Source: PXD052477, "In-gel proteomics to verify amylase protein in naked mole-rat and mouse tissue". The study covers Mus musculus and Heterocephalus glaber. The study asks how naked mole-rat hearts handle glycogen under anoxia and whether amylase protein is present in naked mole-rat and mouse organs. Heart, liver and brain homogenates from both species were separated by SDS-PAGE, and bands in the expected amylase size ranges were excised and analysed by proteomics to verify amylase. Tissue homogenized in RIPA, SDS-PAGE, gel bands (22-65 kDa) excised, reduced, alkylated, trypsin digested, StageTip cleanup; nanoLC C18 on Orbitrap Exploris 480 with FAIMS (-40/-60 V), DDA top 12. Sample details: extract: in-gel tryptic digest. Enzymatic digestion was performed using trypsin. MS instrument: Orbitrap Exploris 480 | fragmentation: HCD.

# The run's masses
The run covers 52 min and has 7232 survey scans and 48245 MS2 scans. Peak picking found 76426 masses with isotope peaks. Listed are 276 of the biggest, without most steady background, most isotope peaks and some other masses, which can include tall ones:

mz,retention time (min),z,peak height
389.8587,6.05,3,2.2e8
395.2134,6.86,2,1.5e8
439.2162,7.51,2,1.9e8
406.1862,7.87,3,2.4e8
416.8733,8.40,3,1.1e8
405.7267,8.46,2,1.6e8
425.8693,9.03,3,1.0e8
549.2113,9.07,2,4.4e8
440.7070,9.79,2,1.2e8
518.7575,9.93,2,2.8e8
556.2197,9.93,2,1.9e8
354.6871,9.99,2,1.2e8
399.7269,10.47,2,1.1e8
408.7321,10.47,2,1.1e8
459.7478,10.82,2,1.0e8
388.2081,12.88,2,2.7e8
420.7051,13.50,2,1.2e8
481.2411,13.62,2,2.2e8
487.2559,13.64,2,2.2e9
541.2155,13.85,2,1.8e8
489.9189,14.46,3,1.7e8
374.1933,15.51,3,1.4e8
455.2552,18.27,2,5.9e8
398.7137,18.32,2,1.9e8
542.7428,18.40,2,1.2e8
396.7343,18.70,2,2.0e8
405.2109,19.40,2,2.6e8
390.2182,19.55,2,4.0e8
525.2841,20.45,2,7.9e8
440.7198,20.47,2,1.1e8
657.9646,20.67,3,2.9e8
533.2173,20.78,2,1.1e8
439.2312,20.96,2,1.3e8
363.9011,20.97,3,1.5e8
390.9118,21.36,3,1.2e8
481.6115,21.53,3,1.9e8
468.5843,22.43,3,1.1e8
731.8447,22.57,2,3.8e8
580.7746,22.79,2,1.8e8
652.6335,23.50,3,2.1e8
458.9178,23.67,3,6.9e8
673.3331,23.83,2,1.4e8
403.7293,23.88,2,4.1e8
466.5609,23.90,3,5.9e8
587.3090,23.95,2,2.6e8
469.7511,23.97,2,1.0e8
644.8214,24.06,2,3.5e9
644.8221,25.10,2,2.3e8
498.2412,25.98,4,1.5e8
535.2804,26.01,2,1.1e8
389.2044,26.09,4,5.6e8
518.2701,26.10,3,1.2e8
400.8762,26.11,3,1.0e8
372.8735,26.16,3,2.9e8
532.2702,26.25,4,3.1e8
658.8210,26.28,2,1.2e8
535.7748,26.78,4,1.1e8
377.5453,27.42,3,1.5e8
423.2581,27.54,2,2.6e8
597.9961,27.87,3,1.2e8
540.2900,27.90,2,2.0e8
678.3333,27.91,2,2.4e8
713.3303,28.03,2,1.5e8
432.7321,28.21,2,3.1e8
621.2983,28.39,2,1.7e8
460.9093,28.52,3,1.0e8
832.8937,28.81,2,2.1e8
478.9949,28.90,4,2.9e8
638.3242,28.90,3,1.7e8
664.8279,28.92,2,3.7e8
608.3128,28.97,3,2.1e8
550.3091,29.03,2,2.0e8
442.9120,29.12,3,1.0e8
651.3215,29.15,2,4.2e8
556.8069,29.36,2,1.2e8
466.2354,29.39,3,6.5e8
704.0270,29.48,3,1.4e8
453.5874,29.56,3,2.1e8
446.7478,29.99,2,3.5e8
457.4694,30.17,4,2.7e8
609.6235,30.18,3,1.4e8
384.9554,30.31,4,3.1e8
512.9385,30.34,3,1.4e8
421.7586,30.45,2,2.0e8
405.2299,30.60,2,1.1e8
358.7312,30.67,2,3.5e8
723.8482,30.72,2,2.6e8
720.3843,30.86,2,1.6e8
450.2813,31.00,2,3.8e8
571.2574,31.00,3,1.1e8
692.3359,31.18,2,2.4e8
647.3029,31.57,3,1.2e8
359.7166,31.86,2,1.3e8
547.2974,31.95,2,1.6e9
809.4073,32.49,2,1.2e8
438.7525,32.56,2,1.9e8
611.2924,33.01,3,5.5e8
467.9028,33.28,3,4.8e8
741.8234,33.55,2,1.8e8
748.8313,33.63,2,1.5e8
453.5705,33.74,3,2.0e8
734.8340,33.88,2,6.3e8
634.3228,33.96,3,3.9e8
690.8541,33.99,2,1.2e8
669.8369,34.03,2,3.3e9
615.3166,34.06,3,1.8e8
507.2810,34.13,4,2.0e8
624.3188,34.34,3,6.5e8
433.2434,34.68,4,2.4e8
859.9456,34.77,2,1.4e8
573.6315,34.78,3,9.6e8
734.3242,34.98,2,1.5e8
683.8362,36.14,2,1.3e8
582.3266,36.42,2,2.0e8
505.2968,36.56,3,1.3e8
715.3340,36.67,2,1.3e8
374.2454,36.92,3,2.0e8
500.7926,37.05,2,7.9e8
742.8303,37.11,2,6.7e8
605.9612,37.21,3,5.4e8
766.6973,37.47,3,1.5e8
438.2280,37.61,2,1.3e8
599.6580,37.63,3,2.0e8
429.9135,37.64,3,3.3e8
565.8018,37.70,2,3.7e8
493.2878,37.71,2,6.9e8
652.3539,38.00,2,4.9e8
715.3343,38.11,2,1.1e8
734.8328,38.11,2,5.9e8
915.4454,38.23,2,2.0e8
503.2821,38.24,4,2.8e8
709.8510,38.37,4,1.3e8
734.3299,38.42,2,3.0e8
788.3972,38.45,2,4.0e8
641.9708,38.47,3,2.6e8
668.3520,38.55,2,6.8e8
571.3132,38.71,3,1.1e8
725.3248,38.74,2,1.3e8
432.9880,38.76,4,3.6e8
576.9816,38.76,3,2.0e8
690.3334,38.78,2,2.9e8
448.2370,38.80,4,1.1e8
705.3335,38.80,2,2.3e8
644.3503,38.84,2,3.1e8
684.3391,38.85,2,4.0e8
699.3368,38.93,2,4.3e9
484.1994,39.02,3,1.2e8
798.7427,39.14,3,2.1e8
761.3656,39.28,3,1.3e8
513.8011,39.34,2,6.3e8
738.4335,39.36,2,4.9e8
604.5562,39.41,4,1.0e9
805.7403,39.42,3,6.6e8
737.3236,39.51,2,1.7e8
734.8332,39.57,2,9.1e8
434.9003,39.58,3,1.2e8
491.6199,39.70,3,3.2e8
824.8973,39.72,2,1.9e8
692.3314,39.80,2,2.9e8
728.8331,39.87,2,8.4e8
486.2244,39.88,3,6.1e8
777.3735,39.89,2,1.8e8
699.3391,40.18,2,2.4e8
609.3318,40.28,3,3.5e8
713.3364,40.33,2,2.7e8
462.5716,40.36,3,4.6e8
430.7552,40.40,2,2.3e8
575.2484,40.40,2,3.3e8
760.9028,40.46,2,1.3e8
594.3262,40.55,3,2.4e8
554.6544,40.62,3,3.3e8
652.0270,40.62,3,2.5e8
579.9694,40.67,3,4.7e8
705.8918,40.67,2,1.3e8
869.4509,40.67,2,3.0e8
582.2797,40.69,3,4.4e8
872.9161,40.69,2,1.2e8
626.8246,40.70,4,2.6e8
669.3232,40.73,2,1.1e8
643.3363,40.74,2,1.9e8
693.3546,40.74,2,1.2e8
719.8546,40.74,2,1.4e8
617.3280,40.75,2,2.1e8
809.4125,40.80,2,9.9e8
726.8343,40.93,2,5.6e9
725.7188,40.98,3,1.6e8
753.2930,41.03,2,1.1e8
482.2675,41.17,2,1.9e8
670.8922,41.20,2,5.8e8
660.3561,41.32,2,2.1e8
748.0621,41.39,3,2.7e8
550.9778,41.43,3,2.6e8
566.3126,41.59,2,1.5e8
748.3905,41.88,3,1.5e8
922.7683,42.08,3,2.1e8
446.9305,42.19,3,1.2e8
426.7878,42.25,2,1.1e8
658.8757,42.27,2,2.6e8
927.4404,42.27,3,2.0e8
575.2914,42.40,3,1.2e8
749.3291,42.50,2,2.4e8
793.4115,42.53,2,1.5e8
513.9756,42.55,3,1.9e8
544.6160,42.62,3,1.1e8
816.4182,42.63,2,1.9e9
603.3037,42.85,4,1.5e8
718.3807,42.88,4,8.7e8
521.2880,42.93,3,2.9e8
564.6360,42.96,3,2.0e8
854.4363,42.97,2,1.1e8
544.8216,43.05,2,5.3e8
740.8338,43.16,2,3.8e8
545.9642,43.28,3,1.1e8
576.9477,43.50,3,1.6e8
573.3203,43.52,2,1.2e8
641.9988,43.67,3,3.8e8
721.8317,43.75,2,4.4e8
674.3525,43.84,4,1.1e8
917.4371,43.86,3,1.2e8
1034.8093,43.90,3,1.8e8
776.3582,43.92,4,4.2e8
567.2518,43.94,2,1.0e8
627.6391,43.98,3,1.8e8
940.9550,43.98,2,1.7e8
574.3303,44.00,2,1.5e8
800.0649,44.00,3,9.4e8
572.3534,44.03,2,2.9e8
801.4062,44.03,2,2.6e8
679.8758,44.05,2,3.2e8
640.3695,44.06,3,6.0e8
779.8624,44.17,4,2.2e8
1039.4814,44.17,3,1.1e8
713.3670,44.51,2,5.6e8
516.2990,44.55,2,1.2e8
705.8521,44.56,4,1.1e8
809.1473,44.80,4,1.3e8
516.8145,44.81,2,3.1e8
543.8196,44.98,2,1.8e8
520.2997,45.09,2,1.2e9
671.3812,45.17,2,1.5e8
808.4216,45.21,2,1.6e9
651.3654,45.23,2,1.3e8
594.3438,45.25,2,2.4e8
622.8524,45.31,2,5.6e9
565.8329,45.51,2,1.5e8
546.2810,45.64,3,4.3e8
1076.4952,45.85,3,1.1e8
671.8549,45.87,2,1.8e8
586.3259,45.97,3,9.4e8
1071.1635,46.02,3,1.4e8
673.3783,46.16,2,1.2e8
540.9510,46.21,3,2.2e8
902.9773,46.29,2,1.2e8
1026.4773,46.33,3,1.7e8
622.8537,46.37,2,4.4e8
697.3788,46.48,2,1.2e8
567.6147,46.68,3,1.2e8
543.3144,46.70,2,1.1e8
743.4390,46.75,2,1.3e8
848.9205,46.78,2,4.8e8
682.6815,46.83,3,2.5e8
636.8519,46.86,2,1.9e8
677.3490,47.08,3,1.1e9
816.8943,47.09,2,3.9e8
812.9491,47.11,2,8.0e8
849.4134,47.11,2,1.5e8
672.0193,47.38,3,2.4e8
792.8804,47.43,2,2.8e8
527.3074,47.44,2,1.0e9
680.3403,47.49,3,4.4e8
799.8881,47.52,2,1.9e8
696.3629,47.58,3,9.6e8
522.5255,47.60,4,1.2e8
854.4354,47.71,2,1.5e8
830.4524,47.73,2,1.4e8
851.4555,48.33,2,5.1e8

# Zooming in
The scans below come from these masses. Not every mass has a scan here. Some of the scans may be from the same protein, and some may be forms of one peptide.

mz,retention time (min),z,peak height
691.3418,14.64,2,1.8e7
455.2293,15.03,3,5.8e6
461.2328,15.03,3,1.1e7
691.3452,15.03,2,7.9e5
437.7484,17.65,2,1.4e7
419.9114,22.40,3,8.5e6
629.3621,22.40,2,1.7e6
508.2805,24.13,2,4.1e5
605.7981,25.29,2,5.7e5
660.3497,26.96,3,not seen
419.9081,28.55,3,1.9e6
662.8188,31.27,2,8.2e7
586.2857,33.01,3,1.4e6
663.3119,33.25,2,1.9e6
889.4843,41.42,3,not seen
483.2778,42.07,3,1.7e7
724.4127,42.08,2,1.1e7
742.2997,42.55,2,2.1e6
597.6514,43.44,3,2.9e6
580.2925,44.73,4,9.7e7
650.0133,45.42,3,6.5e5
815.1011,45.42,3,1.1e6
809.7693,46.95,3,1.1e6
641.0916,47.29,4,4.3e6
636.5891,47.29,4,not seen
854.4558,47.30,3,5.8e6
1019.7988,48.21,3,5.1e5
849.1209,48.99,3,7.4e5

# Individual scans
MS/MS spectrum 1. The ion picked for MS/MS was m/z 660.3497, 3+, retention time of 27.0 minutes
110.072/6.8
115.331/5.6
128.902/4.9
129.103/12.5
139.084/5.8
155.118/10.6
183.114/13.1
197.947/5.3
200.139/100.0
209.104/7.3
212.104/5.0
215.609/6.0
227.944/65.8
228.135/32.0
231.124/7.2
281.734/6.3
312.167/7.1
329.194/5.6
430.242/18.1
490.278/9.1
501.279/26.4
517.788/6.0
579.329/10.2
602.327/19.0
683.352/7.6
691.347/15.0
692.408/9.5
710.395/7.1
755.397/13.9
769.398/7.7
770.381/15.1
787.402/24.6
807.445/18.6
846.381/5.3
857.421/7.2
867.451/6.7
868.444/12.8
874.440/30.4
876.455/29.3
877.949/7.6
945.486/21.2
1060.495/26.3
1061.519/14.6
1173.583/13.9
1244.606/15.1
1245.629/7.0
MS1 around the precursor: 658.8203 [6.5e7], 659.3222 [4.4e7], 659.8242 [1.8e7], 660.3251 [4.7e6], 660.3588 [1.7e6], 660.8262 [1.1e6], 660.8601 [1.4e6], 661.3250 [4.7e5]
Peptide candidates: {"NILEKHALDASQGTATGPR": 0.99}
Source protein: Dihydrolipoamide acetyltransferase component of pyruvate dehydrogenase complex (Pdhx, A0AAX6PHA1, Heterocephalus glaber)
Annotation: 329.194 is y3 | 430.242 is y4 | 501.279 is y5 | 602.327 is y6 | 787.402 is y8 | 874.440 is y9 | 945.486 is y10 | 1060.495 is y11 | 1173.583 is y12 | 1244.606 is y13 | 691.347 is y14 2+ | 755.397 is y15 2+ | 876.455 is y17 2+ | 228.135 is b2 | 517.788 is b9 2+ | 312.167 is y3-NH3 | 769.398 is y8-H2O | 770.381 is y8-NH3 | 857.421 is y9-NH3 | 867.451 is y17-H2O 2+ | 200.139 is a2 | 209.104 is int. HA | 110.072 is Imm-H

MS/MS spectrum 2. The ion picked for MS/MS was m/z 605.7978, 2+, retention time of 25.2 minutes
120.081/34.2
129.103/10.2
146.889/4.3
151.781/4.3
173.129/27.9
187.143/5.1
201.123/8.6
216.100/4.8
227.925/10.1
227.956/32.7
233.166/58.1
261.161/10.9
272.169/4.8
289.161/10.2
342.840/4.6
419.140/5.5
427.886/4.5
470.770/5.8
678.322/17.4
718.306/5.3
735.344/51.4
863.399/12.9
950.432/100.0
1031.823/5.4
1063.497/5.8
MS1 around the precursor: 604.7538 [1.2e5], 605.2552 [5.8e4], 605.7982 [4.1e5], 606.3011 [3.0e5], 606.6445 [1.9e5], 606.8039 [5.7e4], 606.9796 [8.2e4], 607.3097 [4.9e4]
Peptide candidates: {"FISQGPYENR": 0.99}
Source protein: Vacuolar proton pump subunit B (ATP6V1B2, A0A0P6J7H9, Heterocephalus glaber)
Annotation: 289.161 is y2 | 678.322 is y5 | 735.344 is y6 | 863.399 is y7 | 950.432 is y8 | 261.161 is b2 | 718.306 is y6-NH3 | 233.166 is a2 | 173.129 is int. IS-CO | 201.123 is int. IS | 120.081 is Imm-F

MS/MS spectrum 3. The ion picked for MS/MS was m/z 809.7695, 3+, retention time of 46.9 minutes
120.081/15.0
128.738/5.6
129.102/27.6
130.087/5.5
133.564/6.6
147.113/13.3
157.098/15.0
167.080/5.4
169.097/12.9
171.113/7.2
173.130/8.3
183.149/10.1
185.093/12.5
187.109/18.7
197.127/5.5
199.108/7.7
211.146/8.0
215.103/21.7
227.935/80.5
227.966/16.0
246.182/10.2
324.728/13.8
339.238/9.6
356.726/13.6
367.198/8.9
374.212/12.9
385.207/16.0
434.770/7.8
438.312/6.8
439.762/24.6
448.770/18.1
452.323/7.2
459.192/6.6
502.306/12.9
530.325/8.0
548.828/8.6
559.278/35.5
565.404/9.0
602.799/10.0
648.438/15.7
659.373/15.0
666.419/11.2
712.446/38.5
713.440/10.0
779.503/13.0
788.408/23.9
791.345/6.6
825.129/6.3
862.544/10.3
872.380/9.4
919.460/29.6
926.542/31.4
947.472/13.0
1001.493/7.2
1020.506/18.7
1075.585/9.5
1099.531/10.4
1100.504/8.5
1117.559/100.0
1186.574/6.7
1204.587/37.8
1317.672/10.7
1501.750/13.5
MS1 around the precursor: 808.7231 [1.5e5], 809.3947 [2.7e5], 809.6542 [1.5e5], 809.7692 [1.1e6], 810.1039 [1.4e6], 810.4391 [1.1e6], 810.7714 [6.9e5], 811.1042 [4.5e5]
Peptide candidates: {"VDPIKILM[Oxidation]PSLSPTMEEGNIVK": 0.99}
Source protein: Dihydrolipoamide acetyltransferase component of pyruvate dehydrogenase complex (Pdhx, A0AAX6PHA1, Heterocephalus glaber)
Annotation: 147.113 is y1 | 246.182 is y2 | 530.325 is y5 | 659.373 is y6 | 788.408 is y7 | 919.460 is y8 | 1020.506 is y9 | 1117.559 is y10 | 559.278 is y10 2+ | 1204.587 is y11 | 602.799 is y11 2+ | 1317.672 is y12 | 1501.750 is y14 | 215.103 is b2 | 666.419 is b6 | 779.503 is b7 | 926.542 is b8 | 129.102 is y1-H2O | 130.087 is y1-NH3 | 1186.574 is y11-H2O | 862.544 is b8-CH4SO | 187.109 is a2 | 157.098 is int. PS-CO | 167.080 is int. PS-H2O | 171.113 is int. PT-CO | 183.149 is int. PI-CO | 185.093 is int. PS | 199.108 is int. PT | 211.146 is int. PI | 339.238 is int. PIK | 374.212 is int. ILM[Oxidation] | 385.207 is int. PSLS | 452.323 is int. PIKI | 459.192 is int. PTME | 502.306 is int. KILM[Oxidation] | 565.404 is int. PIKIL | 712.446 is int. PIKILM[Oxidation]

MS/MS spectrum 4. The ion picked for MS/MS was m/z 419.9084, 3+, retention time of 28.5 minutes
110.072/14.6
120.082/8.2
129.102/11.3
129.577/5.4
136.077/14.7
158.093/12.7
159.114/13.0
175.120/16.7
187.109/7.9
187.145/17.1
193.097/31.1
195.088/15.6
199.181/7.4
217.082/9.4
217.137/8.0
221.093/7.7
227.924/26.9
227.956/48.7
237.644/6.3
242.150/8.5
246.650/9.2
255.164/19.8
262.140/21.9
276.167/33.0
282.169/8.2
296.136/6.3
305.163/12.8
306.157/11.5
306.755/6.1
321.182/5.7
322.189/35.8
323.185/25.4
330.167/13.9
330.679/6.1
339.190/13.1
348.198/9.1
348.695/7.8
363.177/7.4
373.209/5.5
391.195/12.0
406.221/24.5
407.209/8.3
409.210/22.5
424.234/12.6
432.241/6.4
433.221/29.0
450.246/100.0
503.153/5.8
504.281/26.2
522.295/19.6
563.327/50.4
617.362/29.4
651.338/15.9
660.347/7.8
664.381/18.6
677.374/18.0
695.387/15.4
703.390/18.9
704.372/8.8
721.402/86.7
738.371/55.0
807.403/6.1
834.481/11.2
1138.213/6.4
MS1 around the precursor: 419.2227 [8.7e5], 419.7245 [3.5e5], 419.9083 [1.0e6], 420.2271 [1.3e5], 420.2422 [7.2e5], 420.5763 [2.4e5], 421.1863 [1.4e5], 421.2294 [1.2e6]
Peptide candidates: {"KGHTLGTLQFR": 0.99}
Source protein: Dihydrolipoamide acetyltransferase component of pyruvate dehydrogenase complex (Pdhx, A0AAX6PHA1, Heterocephalus glaber)
Annotation: 175.120 is y1 | 322.189 is y2 | 450.246 is y3 | 563.327 is y4 | 282.169 is y4 2+ | 664.381 is y5 | 721.402 is y6 | 834.481 is y7 | 323.185 is b3 | 424.234 is b4 | 695.387 is b7 | 348.198 is b7 2+ | 158.093 is y1-NH3 | 305.163 is y2-NH3 | 432.241 is y3-H2O | 433.221 is y3-NH3 | 703.390 is y6-H2O | 704.372 is y6-NH3 | 306.157 is b3-NH3 | 406.221 is b4-H2O | 407.209 is b4-NH3 | 677.374 is b7-H2O | 339.190 is b7-H2O 2+ | 195.088 is int. GH | 242.150 is int. LQ | 296.136 is int. GHT | 373.209 is int. TLGT | 110.072 is Imm-H | 120.082 is Imm-F

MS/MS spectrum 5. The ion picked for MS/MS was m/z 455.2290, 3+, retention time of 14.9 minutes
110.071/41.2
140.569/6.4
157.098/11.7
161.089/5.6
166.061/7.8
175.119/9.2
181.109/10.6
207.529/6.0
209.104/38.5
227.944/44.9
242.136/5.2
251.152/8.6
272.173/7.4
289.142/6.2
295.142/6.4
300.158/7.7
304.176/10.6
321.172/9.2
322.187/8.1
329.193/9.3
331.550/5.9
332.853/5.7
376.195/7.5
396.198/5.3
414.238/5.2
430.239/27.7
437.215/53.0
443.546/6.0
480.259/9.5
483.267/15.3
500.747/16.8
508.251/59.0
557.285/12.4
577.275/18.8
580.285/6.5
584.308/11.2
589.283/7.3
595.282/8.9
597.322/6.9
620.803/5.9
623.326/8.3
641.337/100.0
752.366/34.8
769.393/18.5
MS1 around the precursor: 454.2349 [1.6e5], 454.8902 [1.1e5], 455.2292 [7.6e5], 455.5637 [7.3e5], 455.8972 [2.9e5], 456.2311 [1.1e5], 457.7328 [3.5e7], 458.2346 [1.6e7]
Peptide candidates: {"HALDASQGT[Dehydrated]ATGPR": 0.45, "HALDASQGTAT[Dehydrated]GPR": 0.20}
Same sequence; the site is what is uncertain.
Source protein: Dihydrolipoamide acetyltransferase component of pyruvate dehydrogenase complex (Pdhx, A0AAX6PHA1, Heterocephalus glaber), if the peptide is right
Annotation, taking the likeliest candidate: 175.119 is y1 | 272.173 is y2 | 329.193 is y3 | 430.239 is y4 | 584.308 is y6 | 641.337 is y7 | 321.172 is y7 2+ | 769.393 is y8 | 209.104 is b2 | 322.187 is b3 | 437.215 is b4 | 508.251 is b5 | 595.282 is b6 | 483.267 is y5-H2O | 242.136 is y5-H2O 2+ | 623.326 is y7-H2O | 752.366 is y8-NH3 | 376.195 is y8-H2O 2+ | 304.176 is b3-H2O | 577.275 is b6-H2O | 289.142 is b6-H2O 2+ | 181.109 is a2 | 480.259 is a5 | 300.158 is int. ALD | 110.071 is Imm-H

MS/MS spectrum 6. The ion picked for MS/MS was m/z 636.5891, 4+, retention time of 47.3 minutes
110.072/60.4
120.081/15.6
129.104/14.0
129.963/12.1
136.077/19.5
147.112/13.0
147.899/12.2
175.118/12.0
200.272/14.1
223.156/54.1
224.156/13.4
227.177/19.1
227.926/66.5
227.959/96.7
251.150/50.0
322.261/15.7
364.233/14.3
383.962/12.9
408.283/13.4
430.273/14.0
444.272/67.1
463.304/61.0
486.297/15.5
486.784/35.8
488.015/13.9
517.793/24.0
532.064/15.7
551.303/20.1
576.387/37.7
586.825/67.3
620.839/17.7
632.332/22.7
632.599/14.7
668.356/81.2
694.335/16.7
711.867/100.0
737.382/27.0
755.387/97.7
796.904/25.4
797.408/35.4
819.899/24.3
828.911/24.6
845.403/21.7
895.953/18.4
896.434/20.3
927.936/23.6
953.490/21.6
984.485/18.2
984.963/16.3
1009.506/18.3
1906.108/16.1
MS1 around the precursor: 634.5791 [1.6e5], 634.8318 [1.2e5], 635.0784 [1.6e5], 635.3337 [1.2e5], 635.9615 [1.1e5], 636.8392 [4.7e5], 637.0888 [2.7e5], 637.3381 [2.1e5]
Peptide candidates: {"HILVILT[Dehydrated]DM[Oxidation]SSYAEALREVSAAR": 0.60, "HILVILTD[Dehydrated]M[Oxidation]SSYAEALREVSAAR": 0.30}
Same sequence; the site is what is uncertain.
Source protein: Vacuolar proton pump subunit B (ATP6V1B2, A0A0P6J7H9, Heterocephalus glaber)
Annotation, taking the likeliest candidate: 175.118 is y1 | 632.332 is y6 | 486.784 is y9 2+ | 551.303 is y10 2+ | 586.825 is y11 2+ | 668.356 is y12 2+ | 711.867 is y13 2+ | 755.387 is y14 2+ | 828.911 is y15 2+ | 927.936 is y17 2+ | 984.485 is y18 2+ | 251.150 is b2 | 364.233 is b3 | 463.304 is b4 | 576.387 is b5 | 444.272 is b8 2+ | 517.793 is b9 2+ | 796.904 is y15-CH4SO 2+ | 819.899 is y15-H2O 2+ | 223.156 is a2 | 227.177 is int. IL | 110.072 is Imm-H | 136.077 is Imm-Y | 797.408 is y15-CH4SO 2+ M+1

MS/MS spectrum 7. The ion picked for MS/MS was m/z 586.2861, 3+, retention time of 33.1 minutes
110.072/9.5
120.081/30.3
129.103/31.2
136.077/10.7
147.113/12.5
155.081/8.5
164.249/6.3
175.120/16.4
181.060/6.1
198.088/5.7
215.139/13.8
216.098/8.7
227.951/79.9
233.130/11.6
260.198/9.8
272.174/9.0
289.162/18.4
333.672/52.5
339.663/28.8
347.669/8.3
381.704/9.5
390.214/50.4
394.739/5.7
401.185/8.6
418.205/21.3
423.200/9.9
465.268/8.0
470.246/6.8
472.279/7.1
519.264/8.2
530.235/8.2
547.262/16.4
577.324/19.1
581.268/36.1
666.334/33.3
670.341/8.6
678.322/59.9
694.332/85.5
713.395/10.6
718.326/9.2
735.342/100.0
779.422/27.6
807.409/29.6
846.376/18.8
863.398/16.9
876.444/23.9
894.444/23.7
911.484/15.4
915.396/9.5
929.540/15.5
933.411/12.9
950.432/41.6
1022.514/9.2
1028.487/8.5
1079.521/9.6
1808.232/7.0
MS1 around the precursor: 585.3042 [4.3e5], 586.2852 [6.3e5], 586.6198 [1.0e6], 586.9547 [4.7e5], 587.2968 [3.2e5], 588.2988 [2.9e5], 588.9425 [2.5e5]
Against scan 2, this peptide measures about 546.26 Da heavier. The peaks in common include that scan's y2, y5, y6, y7 and y8. Shifted by that mass: that scan's b2 to 807.409 (b6 here).
Peptide candidates: {"FERNFISQGPYENR": 0.99}
Source protein: Vacuolar proton pump subunit B (ATP6V1B2, A0A0P6J7H9, Heterocephalus glaber)
Annotation: 175.120 is y1 | 289.162 is y2 | 418.205 is y3 | 581.268 is y4 | 678.322 is y5 | 339.663 is y5 2+ | 735.342 is y6 | 863.398 is y7 | 950.432 is y8 | 547.262 is b4 | 694.332 is b5 | 347.669 is b5 2+ | 807.409 is b6 | 894.444 is b7 | 1022.514 is b8 | 1079.521 is b9 | 401.185 is y3-NH3 | 718.326 is y6-NH3 | 846.376 is y7-NH3 | 423.200 is y7-H2O 2+ | 933.411 is y8-NH3 | 530.235 is b4-NH3 | 876.444 is b7-H2O | 519.264 is a4 | 666.334 is a5 | 779.422 is a6 | 155.081 is int. GP | 198.088 is int. SQ-H2O | 216.098 is int. SQ | 120.081 is Imm-F | 136.077 is Imm-Y

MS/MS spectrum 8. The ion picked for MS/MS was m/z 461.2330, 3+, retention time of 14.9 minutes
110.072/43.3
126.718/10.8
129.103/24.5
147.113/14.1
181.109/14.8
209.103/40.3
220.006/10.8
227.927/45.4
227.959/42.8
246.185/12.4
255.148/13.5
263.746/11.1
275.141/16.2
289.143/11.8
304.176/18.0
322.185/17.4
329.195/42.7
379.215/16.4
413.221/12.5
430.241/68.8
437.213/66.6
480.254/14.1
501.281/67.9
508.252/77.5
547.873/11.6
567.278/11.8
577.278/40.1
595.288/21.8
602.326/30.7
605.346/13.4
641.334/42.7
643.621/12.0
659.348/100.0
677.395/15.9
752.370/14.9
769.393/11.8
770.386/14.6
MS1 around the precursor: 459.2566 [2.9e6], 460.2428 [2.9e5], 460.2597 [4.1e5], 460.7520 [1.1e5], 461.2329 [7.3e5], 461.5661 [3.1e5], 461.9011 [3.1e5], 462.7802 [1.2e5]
Against scan 1, the neutral mass is about 597.35 Da lighter. Shared peaks include that scan's y3, y4, y5 and y6.
Peptide candidates: {"HALDASQGTATGPR": 0.99}
Source protein: Dihydrolipoamide acetyltransferase component of pyruvate dehydrogenase complex (Pdhx, A0AAX6PHA1, Heterocephalus glaber)
Annotation: 329.195 is y3 | 430.241 is y4 | 501.281 is y5 | 602.326 is y6 | 659.348 is y7 | 209.103 is b2 | 322.185 is b3 | 437.213 is b4 | 508.252 is b5 | 595.288 is b6 | 255.148 is y2-NH3 | 413.221 is y4-NH3 | 641.334 is y7-H2O | 769.393 is y8-H2O | 770.386 is y8-NH3 | 304.176 is b3-H2O | 577.278 is b6-H2O | 289.143 is b6-H2O 2+ | 181.109 is a2 | 480.254 is a5 | 110.072 is Imm-H

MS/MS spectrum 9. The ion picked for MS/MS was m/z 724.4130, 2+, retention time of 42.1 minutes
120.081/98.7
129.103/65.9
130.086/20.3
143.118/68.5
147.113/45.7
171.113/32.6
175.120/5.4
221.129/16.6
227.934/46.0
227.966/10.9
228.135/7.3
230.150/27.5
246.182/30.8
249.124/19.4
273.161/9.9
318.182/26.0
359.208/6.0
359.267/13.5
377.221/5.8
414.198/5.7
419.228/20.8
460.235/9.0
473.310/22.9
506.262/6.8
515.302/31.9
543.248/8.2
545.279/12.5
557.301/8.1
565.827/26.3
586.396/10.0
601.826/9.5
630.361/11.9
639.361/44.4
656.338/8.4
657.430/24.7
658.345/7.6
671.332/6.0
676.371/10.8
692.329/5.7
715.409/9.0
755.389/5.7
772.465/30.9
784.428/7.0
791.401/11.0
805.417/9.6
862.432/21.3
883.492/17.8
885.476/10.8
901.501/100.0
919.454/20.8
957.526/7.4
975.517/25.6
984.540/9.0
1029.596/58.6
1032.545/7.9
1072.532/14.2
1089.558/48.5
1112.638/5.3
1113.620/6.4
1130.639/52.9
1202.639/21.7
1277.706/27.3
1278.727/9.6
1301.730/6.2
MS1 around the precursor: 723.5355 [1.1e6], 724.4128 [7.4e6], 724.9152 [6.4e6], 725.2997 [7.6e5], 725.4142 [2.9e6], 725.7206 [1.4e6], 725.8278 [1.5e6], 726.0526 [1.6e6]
Peptide candidates: {"GIFTKEDALNLVK": 0.99}
Source protein: Dihydrolipoamide acetyltransferase component of pyruvate dehydrogenase complex (Pdhx, A0AAX6PHA1, Heterocephalus glaber)
Annotation: 147.113 is y1 | 246.182 is y2 | 359.267 is y3 | 473.310 is y4 | 586.396 is y5 | 657.430 is y6 | 772.465 is y7 | 901.501 is y8 | 1029.596 is y9 | 515.302 is y9 2+ | 1130.639 is y10 | 565.827 is y10 2+ | 1277.706 is y11 | 639.361 is y11 2+ | 171.113 is b2 | 318.182 is b3 | 419.228 is b4 | 676.371 is b6 | 791.401 is b7 | 862.432 is b8 | 975.517 is b9 | 1089.558 is b10 | 545.279 is b10 2+ | 1202.639 is b11 | 601.826 is b11 2+ | 129.103 is y1-H2O | 130.086 is y1-NH3 | 883.492 is y8-H2O | 1112.638 is y10-H2O | 1113.620 is y10-NH3 | 630.361 is y11-H2O 2+ | 1072.532 is b10-NH3 | 143.118 is a2 | 715.409 is precursor-H2O 2+ | 221.129 is int. FT-CO | 228.135 is int. LN | 230.150 is int. TK | 249.124 is int. FT | 359.208 is int. FTK-H2O | 377.221 is int. FTK | 414.198 is int. DALN | 506.262 is int. FTKE | 120.081 is Imm-F

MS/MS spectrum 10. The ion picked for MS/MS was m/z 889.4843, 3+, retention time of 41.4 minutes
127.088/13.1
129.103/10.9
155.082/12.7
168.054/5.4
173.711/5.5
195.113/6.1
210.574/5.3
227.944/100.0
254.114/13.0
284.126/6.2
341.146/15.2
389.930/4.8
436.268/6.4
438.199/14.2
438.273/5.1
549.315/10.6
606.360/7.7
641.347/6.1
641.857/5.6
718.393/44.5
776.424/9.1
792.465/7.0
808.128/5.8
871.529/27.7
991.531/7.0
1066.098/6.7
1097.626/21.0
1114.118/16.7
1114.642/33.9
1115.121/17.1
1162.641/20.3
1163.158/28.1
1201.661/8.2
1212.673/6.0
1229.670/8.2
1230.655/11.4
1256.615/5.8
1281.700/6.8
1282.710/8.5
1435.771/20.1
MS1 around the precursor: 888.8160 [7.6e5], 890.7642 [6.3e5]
Peptide candidates: {"DAGPPPPVSKPSVPGPSPEPQISLSVK as its M+2 isotope": 0.60}
Source protein: Dihydrolipoamide acetyltransferase component of pyruvate dehydrogenase complex (Pdhx, A0AAX6PHA1, Heterocephalus glaber), if the peptide is right
Annotation: 871.529 is y8 | 436.268 is y8 2+ | 1097.626 is y10 | 549.315 is y10 2+ | 1281.700 is y12 | 641.347 is y12 2+ | 1435.771 is y14 | 718.393 is y14 2+ | 1114.118 is y22 2+ | 1162.641 is y23 2+ | 341.146 is b4 | 438.199 is b5 | 1229.670 is b13 | 129.103 is y1-H2O | 1230.655 is y25-H2O 2+ | 1201.661 is a13 | 606.360 is int. PPPVSK | 1282.710 is y12 M+1

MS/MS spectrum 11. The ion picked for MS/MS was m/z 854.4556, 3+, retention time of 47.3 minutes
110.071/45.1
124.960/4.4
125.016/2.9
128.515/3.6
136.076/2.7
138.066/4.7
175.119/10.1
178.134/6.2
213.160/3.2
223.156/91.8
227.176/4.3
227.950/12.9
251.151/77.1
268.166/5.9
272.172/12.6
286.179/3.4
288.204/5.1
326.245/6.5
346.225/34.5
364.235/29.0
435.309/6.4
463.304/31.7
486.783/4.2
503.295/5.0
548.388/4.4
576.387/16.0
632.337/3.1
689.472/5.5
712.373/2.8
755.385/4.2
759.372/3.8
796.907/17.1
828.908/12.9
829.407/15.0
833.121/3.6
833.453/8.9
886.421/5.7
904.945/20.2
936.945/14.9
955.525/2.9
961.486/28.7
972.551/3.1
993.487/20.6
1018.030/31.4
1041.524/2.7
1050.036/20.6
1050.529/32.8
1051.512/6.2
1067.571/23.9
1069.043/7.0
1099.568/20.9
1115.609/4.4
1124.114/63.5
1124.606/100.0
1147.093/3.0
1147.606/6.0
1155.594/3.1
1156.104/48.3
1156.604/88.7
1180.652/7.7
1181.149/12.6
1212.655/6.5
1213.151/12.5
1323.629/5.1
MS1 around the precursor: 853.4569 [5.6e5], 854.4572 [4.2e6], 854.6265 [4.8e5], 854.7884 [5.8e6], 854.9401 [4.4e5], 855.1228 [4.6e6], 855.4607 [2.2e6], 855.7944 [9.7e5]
Peptide candidates: {"HILVILTDM[Oxidation]SSYAEALREVSAAR": 0.99}
Source protein: Vacuolar proton pump subunit B (ATP6V1B2, A0A0P6J7H9, Heterocephalus glaber)
Annotation: 175.119 is y1 | 503.295 is y5 | 632.337 is y6 | 972.551 is y9 | 486.783 is y9 2+ | 755.385 is y14 2+ | 828.908 is y15 2+ | 886.421 is y16 2+ | 936.945 is y17 2+ | 993.487 is y18 2+ | 1050.036 is y19 2+ | 1099.568 is y20 2+ | 1156.104 is y21 2+ | 1212.655 is y22 2+ | 251.151 is b2 | 364.235 is b3 | 463.304 is b4 | 576.387 is b5 | 689.472 is b6 | 955.525 is y9-NH3 | 796.907 is y15-CH4SO 2+ | 904.945 is y17-CH4SO 2+ | 961.486 is y18-CH4SO 2+ | 1018.030 is y19-CH4SO 2+ | 1041.524 is y19-NH3 2+ | 1147.093 is y21-H2O 2+ | 1180.652 is y22-CH4SO 2+ | 346.225 is b3-H2O | 223.156 is a2 | 435.309 is a4 | 833.121 is precursor-CH4SO 3+ | 213.160 is int. LV | 227.176 is int. IL | 326.245 is int. ILV | 110.071 is Imm-H | 136.076 is Imm-Y | 829.407 is y15 2+ M+1 | 833.453 is precursor-CH4SO 3+ M+1 | 1050.529 is y19 2+ M+1 | 1156.604 is y21 2+ M+1 | 1181.149 is y22-CH4SO 2+ M+1 | 1213.151 is y22 2+ M+1

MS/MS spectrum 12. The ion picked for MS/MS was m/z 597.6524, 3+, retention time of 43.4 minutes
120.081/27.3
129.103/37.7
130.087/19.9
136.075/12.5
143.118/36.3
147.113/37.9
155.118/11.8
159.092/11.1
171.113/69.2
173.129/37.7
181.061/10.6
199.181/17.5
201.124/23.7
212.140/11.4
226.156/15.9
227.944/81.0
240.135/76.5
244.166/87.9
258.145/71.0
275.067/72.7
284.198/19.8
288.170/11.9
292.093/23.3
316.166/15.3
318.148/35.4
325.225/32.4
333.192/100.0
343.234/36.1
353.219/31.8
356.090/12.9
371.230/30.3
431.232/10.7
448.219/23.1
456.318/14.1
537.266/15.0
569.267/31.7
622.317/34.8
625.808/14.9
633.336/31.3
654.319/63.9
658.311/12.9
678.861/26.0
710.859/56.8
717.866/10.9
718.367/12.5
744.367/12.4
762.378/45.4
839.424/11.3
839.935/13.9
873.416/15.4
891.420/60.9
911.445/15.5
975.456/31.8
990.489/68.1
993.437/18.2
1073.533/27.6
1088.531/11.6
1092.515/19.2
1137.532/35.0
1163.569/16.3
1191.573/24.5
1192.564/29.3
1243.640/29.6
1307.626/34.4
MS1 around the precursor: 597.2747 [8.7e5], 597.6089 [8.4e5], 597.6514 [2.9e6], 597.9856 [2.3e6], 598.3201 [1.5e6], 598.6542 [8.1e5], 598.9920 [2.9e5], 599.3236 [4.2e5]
Peptide candidates: {"LGSLIGLM[Oxidation]VEEGKDWK": 0.99}
Source protein: Dihydrolipoamide acetyltransferase component of pyruvate dehydrogenase complex (Pdhx, A0AAX6PHA1, Heterocephalus glaber)
Annotation: 147.113 is y1 | 333.192 is y2 | 448.219 is y3 | 633.336 is y5 | 762.378 is y6 | 891.420 is y7 | 990.489 is y8 | 1137.532 is y9 | 569.267 is y9 2+ | 625.808 is y10 2+ | 1307.626 is y11 | 654.319 is y11 2+ | 710.859 is y12 2+ | 839.424 is y15 2+ | 171.113 is b2 | 258.145 is b3 | 371.230 is b4 | 129.103 is y1-H2O | 130.087 is y1-NH3 | 316.166 is y2-NH3 | 744.367 is y6-H2O | 873.416 is y7-H2O | 1073.533 is y9-CH4SO | 537.266 is y9-CH4SO 2+ | 1243.640 is y11-CH4SO | 622.317 is y11-CH4SO 2+ | 678.861 is y12-CH4SO 2+ | 240.135 is b3-H2O | 353.219 is b4-H2O | 143.118 is a2 | 343.234 is a4 | 173.129 is int. SL-CO | 201.124 is int. SL | 284.198 is int. LIG | 318.148 is int. GLM[Oxidation] | 431.232 is int. IGLM[Oxidation] | 159.092 is Imm-W

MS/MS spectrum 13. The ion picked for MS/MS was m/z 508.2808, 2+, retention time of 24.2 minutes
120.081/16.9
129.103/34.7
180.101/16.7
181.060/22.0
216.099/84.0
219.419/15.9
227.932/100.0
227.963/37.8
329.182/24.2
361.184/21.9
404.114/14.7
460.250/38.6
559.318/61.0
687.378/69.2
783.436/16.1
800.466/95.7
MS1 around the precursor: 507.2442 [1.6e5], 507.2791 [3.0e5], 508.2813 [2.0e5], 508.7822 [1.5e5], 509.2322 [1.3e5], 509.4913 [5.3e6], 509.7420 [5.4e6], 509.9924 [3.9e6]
Peptide candidates: {"SQLQVVGER": 0.99}
Source protein: WAS protein family homolog 1 (WASH1, A0A0P6JAG2, Heterocephalus glaber)
Annotation: 361.184 is y3 | 460.250 is y4 | 559.318 is y5 | 687.378 is y6 | 800.466 is y7 | 216.099 is b2 | 329.182 is b3 | 783.436 is y7-NH3

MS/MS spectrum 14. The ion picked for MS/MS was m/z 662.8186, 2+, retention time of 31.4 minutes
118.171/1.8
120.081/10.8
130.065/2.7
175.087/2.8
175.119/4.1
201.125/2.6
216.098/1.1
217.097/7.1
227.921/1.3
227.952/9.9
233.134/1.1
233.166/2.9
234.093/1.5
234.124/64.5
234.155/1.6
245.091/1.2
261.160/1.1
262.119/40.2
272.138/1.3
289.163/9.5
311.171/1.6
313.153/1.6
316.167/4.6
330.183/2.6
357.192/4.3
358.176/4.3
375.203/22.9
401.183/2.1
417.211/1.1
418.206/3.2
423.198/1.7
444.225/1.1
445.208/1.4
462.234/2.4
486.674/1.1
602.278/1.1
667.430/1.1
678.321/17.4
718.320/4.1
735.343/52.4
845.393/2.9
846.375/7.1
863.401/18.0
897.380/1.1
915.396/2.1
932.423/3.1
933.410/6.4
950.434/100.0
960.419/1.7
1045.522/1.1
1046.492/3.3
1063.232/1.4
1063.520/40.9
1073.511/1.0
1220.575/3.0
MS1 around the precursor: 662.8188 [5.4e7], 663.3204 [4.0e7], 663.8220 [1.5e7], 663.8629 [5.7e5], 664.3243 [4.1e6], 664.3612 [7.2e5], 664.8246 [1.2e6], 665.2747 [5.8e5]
Against scan 2, this peptide measures about 114.04 Da heavier. Recurring here: scan 2's y2, y5, y6, y7 and y8. Moved by the same mass: that scan's b2 to 375.203 (b3 here).
Peptide candidates: {"NFISQGPYENR": 0.99}
Source protein: Vacuolar proton pump subunit B (ATP6V1B2, A0A0P6J7H9, Heterocephalus glaber)
Annotation: 175.119 is y1 | 289.163 is y2 | 418.206 is y3 | 678.321 is y5 | 735.343 is y6 | 863.401 is y7 | 950.434 is y8 | 1063.520 is y9 | 262.119 is b2 | 375.203 is b3 | 462.234 is b4 | 272.138 is y2-NH3 | 401.183 is y3-NH3 | 718.320 is y6-NH3 | 845.393 is y7-H2O | 846.375 is y7-NH3 | 423.198 is y7-H2O 2+ | 932.423 is y8-H2O | 933.410 is y8-NH3 | 1046.492 is y9-NH3 | 245.091 is b2-NH3 | 357.192 is b3-H2O | 358.176 is b3-NH3 | 444.225 is b4-H2O | 445.208 is b4-NH3 | 234.124 is a2 | 201.125 is int. IS | 216.098 is int. SQ | 233.166 is int. FI-CO | 261.160 is int. FI | 120.081 is Imm-F

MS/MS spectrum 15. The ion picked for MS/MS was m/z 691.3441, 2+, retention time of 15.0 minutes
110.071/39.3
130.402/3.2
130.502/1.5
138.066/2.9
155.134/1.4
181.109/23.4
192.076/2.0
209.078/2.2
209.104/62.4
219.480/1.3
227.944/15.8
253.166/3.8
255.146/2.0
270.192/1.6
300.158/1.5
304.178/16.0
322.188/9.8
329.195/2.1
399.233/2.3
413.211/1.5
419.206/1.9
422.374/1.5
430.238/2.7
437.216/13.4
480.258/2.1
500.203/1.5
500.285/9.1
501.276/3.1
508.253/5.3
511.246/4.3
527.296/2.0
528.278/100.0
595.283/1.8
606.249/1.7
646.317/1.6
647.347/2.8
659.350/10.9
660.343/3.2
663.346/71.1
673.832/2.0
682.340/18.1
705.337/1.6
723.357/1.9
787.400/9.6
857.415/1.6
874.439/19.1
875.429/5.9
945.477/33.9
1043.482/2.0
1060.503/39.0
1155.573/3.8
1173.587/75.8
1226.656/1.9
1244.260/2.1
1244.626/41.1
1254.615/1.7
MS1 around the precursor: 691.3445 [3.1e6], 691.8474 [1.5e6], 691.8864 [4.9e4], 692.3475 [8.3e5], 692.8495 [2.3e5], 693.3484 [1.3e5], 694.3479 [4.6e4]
The same neutral mass as scan 8, at another charge and at about the same time. Shared peaks include that scan's b3, b4, b5, b6, y3, y4, y5 and y7.
Peptide candidates: {"HALDASQGTATGPR": 0.99}
Source protein: Dihydrolipoamide acetyltransferase component of pyruvate dehydrogenase complex (Pdhx, A0AAX6PHA1, Heterocephalus glaber)
Annotation: 329.195 is y3 | 430.238 is y4 | 501.276 is y5 | 659.350 is y7 | 787.400 is y8 | 874.439 is y9 | 945.477 is y10 | 1060.503 is y11 | 1173.587 is y12 | 1244.626 is y13 | 209.104 is b2 | 322.188 is b3 | 437.216 is b4 | 508.253 is b5 | 595.283 is b6 | 255.146 is y2-NH3 | 413.211 is y4-NH3 | 857.415 is y9-NH3 | 1043.482 is y11-NH3 | 1155.573 is y12-H2O | 304.178 is b3-H2O | 419.206 is b4-H2O | 705.337 is b7-H2O | 181.109 is a2 | 480.258 is a5 | 682.340 is precursor-H2O 2+ | 300.158 is int. ALD | 110.071 is Imm-H

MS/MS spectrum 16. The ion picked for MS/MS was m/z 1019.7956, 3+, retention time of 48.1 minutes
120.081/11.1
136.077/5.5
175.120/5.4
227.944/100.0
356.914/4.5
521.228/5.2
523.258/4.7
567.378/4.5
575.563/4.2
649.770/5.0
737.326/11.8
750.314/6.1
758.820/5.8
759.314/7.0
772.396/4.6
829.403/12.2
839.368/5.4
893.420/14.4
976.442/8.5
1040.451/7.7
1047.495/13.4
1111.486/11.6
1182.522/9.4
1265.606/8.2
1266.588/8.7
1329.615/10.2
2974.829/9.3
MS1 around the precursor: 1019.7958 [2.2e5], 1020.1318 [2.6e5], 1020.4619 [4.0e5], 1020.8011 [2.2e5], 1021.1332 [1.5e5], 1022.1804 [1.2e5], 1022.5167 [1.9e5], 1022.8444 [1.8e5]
Peptide candidates: {"SKDVMDYSEENFAIVFAAM[Oxidation]GVNM[Oxidation]ETAR": 0.90}
Source protein: Vacuolar proton pump subunit B (ATP6V1B2, A0A0P6J7H9, Heterocephalus glaber)
Annotation: 175.120 is y1 | 737.326 is y6 | 893.420 is y8 | 1040.451 is y9 | 1111.486 is y10 | 1182.522 is y11 | 1329.615 is y12 | 839.368 is b7 | 649.770 is b11 2+ | 758.820 is b13 2+ | 772.396 is y7-CH4SO | 1047.495 is y10-CH4SO | 1265.606 is y12-CH4SO | 750.314 is b13-NH3 2+ | 120.081 is Imm-F | 136.077 is Imm-Y

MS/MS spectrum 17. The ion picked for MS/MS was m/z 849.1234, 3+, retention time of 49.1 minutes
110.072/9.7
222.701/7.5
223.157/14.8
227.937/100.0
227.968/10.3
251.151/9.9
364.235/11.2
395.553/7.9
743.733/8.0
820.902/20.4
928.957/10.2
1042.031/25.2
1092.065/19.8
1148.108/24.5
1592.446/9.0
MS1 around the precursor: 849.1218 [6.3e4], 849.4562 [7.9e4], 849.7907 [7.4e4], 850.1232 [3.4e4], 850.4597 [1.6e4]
Compared with scan 11, this peptide measures about 16.00 Da lighter. Recurring here: scan 11's b2 and b3. Moved by the same mass, divided by the ion's charge: that scan's y15 2+ to 820.902, y19 2+ to 1042.031, y21 2+ to 1148.108.
Peptide candidates: {"HILVILTDMSSYAEALREVSAAR": 0.60}
Source protein: Vacuolar proton pump subunit B (ATP6V1B2, A0A0P6J7H9, Heterocephalus glaber), if the peptide is right
Annotation: 820.902 is y15 2+ | 1042.031 is y19 2+ | 1148.108 is y21 2+ | 251.151 is b2 | 364.235 is b3 | 223.157 is a2 | 110.072 is Imm-H

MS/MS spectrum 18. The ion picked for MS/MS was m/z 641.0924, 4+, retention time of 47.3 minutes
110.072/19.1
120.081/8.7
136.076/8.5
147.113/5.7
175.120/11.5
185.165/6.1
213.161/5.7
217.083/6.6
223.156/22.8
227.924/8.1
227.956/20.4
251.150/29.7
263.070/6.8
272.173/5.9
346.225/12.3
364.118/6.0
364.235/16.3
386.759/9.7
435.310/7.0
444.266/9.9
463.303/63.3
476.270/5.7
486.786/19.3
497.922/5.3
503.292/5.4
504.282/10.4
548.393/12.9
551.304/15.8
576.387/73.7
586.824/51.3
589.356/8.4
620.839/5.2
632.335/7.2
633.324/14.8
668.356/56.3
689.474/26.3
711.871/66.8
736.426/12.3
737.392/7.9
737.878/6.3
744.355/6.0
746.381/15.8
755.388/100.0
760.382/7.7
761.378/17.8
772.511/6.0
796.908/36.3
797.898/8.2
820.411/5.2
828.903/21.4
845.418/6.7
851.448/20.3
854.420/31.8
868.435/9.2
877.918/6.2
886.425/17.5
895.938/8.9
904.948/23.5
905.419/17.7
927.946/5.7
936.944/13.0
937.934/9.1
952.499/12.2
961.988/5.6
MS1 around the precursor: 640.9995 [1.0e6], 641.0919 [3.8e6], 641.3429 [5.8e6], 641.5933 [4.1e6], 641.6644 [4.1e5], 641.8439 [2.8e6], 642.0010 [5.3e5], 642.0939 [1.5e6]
Same neutral mass as scan 11, in a different charge state and at about the same time. The peaks in common include scan 11's y1, y5, y6, y9 2+, y14 2+, y15 2+, y16 2+ and y17 2+.
Peptide candidates: {"HILVILTDM[Oxidation]SSYAEALREVSAAR": 0.99}
Source protein: Vacuolar proton pump subunit B (ATP6V1B2, A0A0P6J7H9, Heterocephalus glaber)
Annotation: 175.120 is y1 | 503.292 is y5 | 632.335 is y6 | 486.786 is y9 2+ | 551.304 is y10 2+ | 586.824 is y11 2+ | 668.356 is y12 2+ | 711.871 is y13 2+ | 755.388 is y14 2+ | 828.903 is y15 2+ | 886.425 is y16 2+ | 936.944 is y17 2+ | 251.150 is b2 | 364.235 is b3 | 463.303 is b4 | 576.387 is b5 | 689.474 is b6 | 746.381 is y14-H2O 2+ | 796.908 is y15-CH4SO 2+ | 854.420 is y16-CH4SO 2+ | 904.948 is y17-CH4SO 2+ | 927.946 is y17-H2O 2+ | 346.225 is b3-H2O | 772.511 is b7-H2O | 386.759 is b7-H2O 2+ | 223.156 is a2 | 435.310 is a4 | 548.393 is a5 | 185.165 is int. LV-CO | 213.161 is int. LV | 217.083 is int. TD | 263.070 is int. DM[Oxidation] | 364.118 is int. TDM[Oxidation] | 110.072 is Imm-H | 136.076 is Imm-Y

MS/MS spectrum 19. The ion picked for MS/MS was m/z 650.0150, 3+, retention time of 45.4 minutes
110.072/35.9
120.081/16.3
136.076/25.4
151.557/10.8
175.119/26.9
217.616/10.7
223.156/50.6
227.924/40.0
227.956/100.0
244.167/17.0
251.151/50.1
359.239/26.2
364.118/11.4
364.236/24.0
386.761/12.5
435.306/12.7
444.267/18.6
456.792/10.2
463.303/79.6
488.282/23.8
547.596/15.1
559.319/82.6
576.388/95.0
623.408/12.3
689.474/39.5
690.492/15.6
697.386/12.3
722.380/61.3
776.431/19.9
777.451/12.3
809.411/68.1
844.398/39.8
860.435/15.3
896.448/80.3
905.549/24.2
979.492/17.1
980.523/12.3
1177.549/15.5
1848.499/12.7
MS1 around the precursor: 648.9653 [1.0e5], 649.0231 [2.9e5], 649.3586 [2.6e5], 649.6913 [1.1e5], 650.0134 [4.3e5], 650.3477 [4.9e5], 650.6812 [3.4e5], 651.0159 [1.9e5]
Compared with scan 18, the neutral mass is about 613.32 Da lighter. Recurring here: scan 18's b2, b3, b4, b5, b6 and y1.
Peptide candidates: {"HILVILTDM[Oxidation]SSYAEALR": 0.99}
Source protein: Vacuolar proton pump subunit B (ATP6V1B2, A0A0P6J7H9, Heterocephalus glaber)
Annotation: 175.119 is y1 | 359.239 is y3 | 488.282 is y4 | 559.319 is y5 | 722.380 is y6 | 809.411 is y7 | 896.448 is y8 | 251.151 is b2 | 364.236 is b3 | 463.303 is b4 | 576.388 is b5 | 689.474 is b6 | 905.549 is b8 | 979.492 is y9-CH4SO | 386.761 is b7-H2O 2+ | 444.267 is b8-H2O 2+ | 223.156 is a2 | 435.306 is a4 | 364.118 is int. TDM[Oxidation] | 110.072 is Imm-H | 136.076 is Imm-Y

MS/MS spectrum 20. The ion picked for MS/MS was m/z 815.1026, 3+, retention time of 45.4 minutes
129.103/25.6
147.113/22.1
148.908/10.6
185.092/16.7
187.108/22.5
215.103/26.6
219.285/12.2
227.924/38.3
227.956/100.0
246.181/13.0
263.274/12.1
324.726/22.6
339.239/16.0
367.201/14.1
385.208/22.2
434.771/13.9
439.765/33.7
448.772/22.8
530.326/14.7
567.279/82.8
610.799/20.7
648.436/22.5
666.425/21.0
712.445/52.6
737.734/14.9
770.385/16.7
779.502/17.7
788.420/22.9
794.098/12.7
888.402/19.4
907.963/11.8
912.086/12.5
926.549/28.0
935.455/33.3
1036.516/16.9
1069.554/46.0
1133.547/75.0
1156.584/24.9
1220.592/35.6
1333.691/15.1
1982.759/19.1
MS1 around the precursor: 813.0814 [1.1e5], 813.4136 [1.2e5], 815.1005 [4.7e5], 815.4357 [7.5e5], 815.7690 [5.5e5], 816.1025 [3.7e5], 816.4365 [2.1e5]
Compared with scan 3, the neutral mass is about 16.00 Da heavier. Recurring here: that scan's b2, b6, b7, b8, y1, y2, y5 and y7. Shifted by that mass, divided by the ion's charge: scan 3's y8 to 935.455, y9 to 1036.516, y10 to 1133.547, y10 2+ to 567.279, y11 to 1220.592.
Peptide candidates: {"VDPIKILM[Oxidation]PSLSPTM[Oxidation]EEGNIVK": 0.99}
Source protein: Dihydrolipoamide acetyltransferase component of pyruvate dehydrogenase complex (Pdhx, A0AAX6PHA1, Heterocephalus glaber)
Annotation: 147.113 is y1 | 246.181 is y2 | 530.326 is y5 | 788.420 is y7 | 935.455 is y8 | 1036.516 is y9 | 1133.547 is y10 | 567.279 is y10 2+ | 1220.592 is y11 | 610.799 is y11 2+ | 1333.691 is y12 | 215.103 is b2 | 666.425 is b6 | 779.502 is b7 | 926.549 is b8 | 129.103 is y1-H2O | 1069.554 is y10-CH4SO | 1156.584 is y11-CH4SO | 187.108 is a2 | 185.092 is int. PS | 339.239 is int. PIK | 385.208 is int. PSLS | 712.445 is int. PIKILM[Oxidation]

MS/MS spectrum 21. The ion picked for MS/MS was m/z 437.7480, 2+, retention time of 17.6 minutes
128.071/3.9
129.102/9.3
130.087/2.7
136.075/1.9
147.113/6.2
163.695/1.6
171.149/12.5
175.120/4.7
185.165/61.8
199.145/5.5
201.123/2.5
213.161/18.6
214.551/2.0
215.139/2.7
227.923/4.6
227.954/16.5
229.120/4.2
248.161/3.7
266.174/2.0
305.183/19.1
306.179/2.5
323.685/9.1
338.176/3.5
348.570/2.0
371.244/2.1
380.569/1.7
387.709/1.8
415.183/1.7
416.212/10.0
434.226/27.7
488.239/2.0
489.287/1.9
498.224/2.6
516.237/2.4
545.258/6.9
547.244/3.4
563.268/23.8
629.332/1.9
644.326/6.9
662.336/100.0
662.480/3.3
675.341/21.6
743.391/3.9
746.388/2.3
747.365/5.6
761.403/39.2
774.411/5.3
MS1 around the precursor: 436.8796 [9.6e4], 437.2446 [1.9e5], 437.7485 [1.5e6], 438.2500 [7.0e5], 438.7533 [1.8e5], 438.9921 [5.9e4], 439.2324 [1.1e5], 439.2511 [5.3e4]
Peptide candidates: {"IVVEEGTK": 0.99}
Source protein: Dihydrolipoamide acetyltransferase component of pyruvate dehydrogenase complex (Pdhx, A0AAX6PHA1, Heterocephalus glaber)
Annotation: 147.113 is y1 | 248.161 is y2 | 305.183 is y3 | 434.226 is y4 | 563.268 is y5 | 662.336 is y6 | 761.403 is y7 | 213.161 is b2 | 129.102 is y1-H2O | 130.087 is y1-NH3 | 416.212 is y4-H2O | 545.258 is y5-H2O | 644.326 is y6-H2O | 743.391 is y7-H2O | 185.165 is a2 | 171.149 is int. VV-CO | 199.145 is int. VV | 201.123 is int. VE-CO | 229.120 is int. VE | 415.183 is int. VEEG

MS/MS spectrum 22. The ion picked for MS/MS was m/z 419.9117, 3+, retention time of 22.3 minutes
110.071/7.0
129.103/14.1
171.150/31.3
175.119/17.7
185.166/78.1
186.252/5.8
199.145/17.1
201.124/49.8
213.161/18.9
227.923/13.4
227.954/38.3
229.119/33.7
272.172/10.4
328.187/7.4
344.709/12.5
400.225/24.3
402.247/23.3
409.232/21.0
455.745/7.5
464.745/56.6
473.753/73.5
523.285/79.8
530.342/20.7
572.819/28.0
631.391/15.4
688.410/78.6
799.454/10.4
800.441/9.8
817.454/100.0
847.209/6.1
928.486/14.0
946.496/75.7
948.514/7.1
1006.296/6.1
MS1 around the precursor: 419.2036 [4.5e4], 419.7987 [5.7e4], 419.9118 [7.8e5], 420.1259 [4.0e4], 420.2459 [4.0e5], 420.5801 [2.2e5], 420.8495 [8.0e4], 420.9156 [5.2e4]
Relative to scan 21, this peptide measures about 383.23 Da heavier. Recurring here: scan 21's b2. Shifted by that mass: scan 21's y1 to 530.342 (y4 here), y2 to 631.391 (y5 here), y3 to 688.410 (y6 here), y4 to 817.454 (y7 here), y5 to 946.496 (y8 here).
Peptide candidates: {"IVVEEGTKNIR": 0.99}
Source protein: Dihydrolipoamide acetyltransferase component of pyruvate dehydrogenase complex (Pdhx, A0AAX6PHA1, Heterocephalus glaber)
Annotation: 175.119 is y1 | 402.247 is y3 | 530.342 is y4 | 631.391 is y5 | 688.410 is y6 | 344.709 is y6 2+ | 817.454 is y7 | 409.232 is y7 2+ | 946.496 is y8 | 473.753 is y8 2+ | 523.285 is y9 2+ | 572.819 is y10 2+ | 213.161 is b2 | 400.225 is y7-H2O 2+ | 928.486 is y8-H2O | 464.745 is y8-H2O 2+ | 185.166 is a2 | 171.150 is int. VV-CO | 199.145 is int. VV | 201.124 is int. VE-CO | 229.119 is int. VE | 328.187 is int. VVE

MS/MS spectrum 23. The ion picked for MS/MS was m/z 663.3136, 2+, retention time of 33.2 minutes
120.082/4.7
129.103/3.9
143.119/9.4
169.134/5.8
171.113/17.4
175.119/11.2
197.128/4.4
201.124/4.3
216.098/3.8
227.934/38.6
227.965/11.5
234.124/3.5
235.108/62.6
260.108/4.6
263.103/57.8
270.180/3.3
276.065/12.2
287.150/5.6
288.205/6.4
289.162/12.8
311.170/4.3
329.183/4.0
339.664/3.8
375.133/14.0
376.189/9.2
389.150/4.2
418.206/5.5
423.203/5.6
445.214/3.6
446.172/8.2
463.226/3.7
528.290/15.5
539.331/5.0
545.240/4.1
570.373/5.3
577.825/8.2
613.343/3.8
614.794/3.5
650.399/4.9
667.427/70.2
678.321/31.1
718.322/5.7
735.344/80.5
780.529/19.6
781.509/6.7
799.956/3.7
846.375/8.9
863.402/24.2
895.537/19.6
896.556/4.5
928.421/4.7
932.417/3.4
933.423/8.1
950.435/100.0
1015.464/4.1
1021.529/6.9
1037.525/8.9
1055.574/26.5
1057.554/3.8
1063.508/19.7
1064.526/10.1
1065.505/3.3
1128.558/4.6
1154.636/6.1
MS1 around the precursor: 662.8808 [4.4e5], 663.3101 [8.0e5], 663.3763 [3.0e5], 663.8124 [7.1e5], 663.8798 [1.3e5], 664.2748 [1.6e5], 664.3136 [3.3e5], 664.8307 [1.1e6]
Relative to scan 14, this peptide measures about 0.99 Da heavier. Recurring here: that scan's y1, y2, y3, y5, y6, y7 and y8. Moved by the same mass: scan 14's b2 to 263.103, b3 to 376.189.
Peptide candidates: {"N[Deamidated]FISQGPYENR": 0.98}
Source protein: Vacuolar proton pump subunit B (ATP6V1B2, A0A0P6J7H9, Heterocephalus glaber)
Annotation: 175.119 is y1 | 289.162 is y2 | 418.206 is y3 | 678.321 is y5 | 339.664 is y5 2+ | 735.344 is y6 | 863.402 is y7 | 950.435 is y8 | 263.103 is b2 | 376.189 is b3 | 718.322 is y6-NH3 | 846.375 is y7-NH3 | 423.203 is y7-H2O 2+ | 932.417 is y8-H2O | 445.214 is b4-H2O | 235.108 is a2 | 201.124 is int. IS | 216.098 is int. SQ | 311.170 is int. ISQ-H2O | 329.183 is int. ISQ | 120.082 is Imm-F

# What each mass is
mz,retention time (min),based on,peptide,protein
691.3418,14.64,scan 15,HALDASQGTATGPR,Pdhx
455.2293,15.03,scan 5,HALDASQGT[Dehydrated]ATGPR (only a guess),"Pdhx, if the peptide is right"
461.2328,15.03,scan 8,HALDASQGTATGPR,Pdhx
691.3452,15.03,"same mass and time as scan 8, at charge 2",HALDASQGTATGPR,Pdhx
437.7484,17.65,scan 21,IVVEEGTK,Pdhx
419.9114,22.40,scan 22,IVVEEGTKNIR,Pdhx
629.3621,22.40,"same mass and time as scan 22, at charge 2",IVVEEGTKNIR,Pdhx
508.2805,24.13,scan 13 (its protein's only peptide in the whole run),SQLQVVGER,WASH1 (rests on one peptide)
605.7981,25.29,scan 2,FISQGPYENR,ATP6V1B2
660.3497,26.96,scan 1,NILEKHALDASQGTATGPR,Pdhx
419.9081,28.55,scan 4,KGHTLGTLQFR,Pdhx
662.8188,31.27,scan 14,NFISQGPYENR,ATP6V1B2
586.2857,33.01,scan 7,FERNFISQGPYENR,ATP6V1B2
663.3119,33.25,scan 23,N[Deamidated]FISQGPYENR,ATP6V1B2
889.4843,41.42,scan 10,DAGPPPPVSKPSVPGPSPEPQISLSVK as its M+2 isotope (uncertain),"Pdhx, if the peptide is right"
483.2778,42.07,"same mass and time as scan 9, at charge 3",GIFTKEDALNLVK,Pdhx
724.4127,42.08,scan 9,GIFTKEDALNLVK,Pdhx
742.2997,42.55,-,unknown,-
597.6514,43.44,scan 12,LGSLIGLM[Oxidation]VEEGKDWK,Pdhx
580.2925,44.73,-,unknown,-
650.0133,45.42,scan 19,HILVILTDM[Oxidation]SSYAEALR,ATP6V1B2
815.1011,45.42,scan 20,VDPIKILM[Oxidation]PSLSPTM[Oxidation]EEGNIVK,Pdhx
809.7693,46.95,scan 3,VDPIKILM[Oxidation]PSLSPTMEEGNIVK,Pdhx
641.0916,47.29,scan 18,HILVILTDM[Oxidation]SSYAEALREVSAAR,ATP6V1B2
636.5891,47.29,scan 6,HILVILT[Dehydrated]DM[Oxidation]SSYAEALREVSAAR (site uncertain),ATP6V1B2
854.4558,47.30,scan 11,HILVILTDM[Oxidation]SSYAEALREVSAAR,ATP6V1B2
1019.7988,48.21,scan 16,SKDVMDYSEENFAIVFAAM[Oxidation]GVNM[Oxidation]ETAR,ATP6V1B2
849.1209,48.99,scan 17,HILVILTDMSSYAEALREVSAAR (uncertain),"ATP6V1B2, if the peptide is right"

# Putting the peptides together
- Scans 1, 3, 4, 8, 9, 12, 15, 20, 21 and 22: 8 peptides of Dihydrolipoamide acetyltransferase component of pyruvate dehydrogenase complex (Pdhx, A0AAX6PHA1, Heterocephalus glaber). These scans cover residues 65-86, 124-150, 184-194 and 201-232 of its 512 residues. Scans 5 and 10 may belong here too.
- Scans 2, 6, 7, 11, 14, 16, 18, 19 and 23: 6 peptides of Vacuolar proton pump subunit B (ATP6V1B2, A0A0P6J7H9, Heterocephalus glaber). These scans cover residues 216-242, 292-314 and 458-471 of its 511 residues. Scan 17 may belong here too.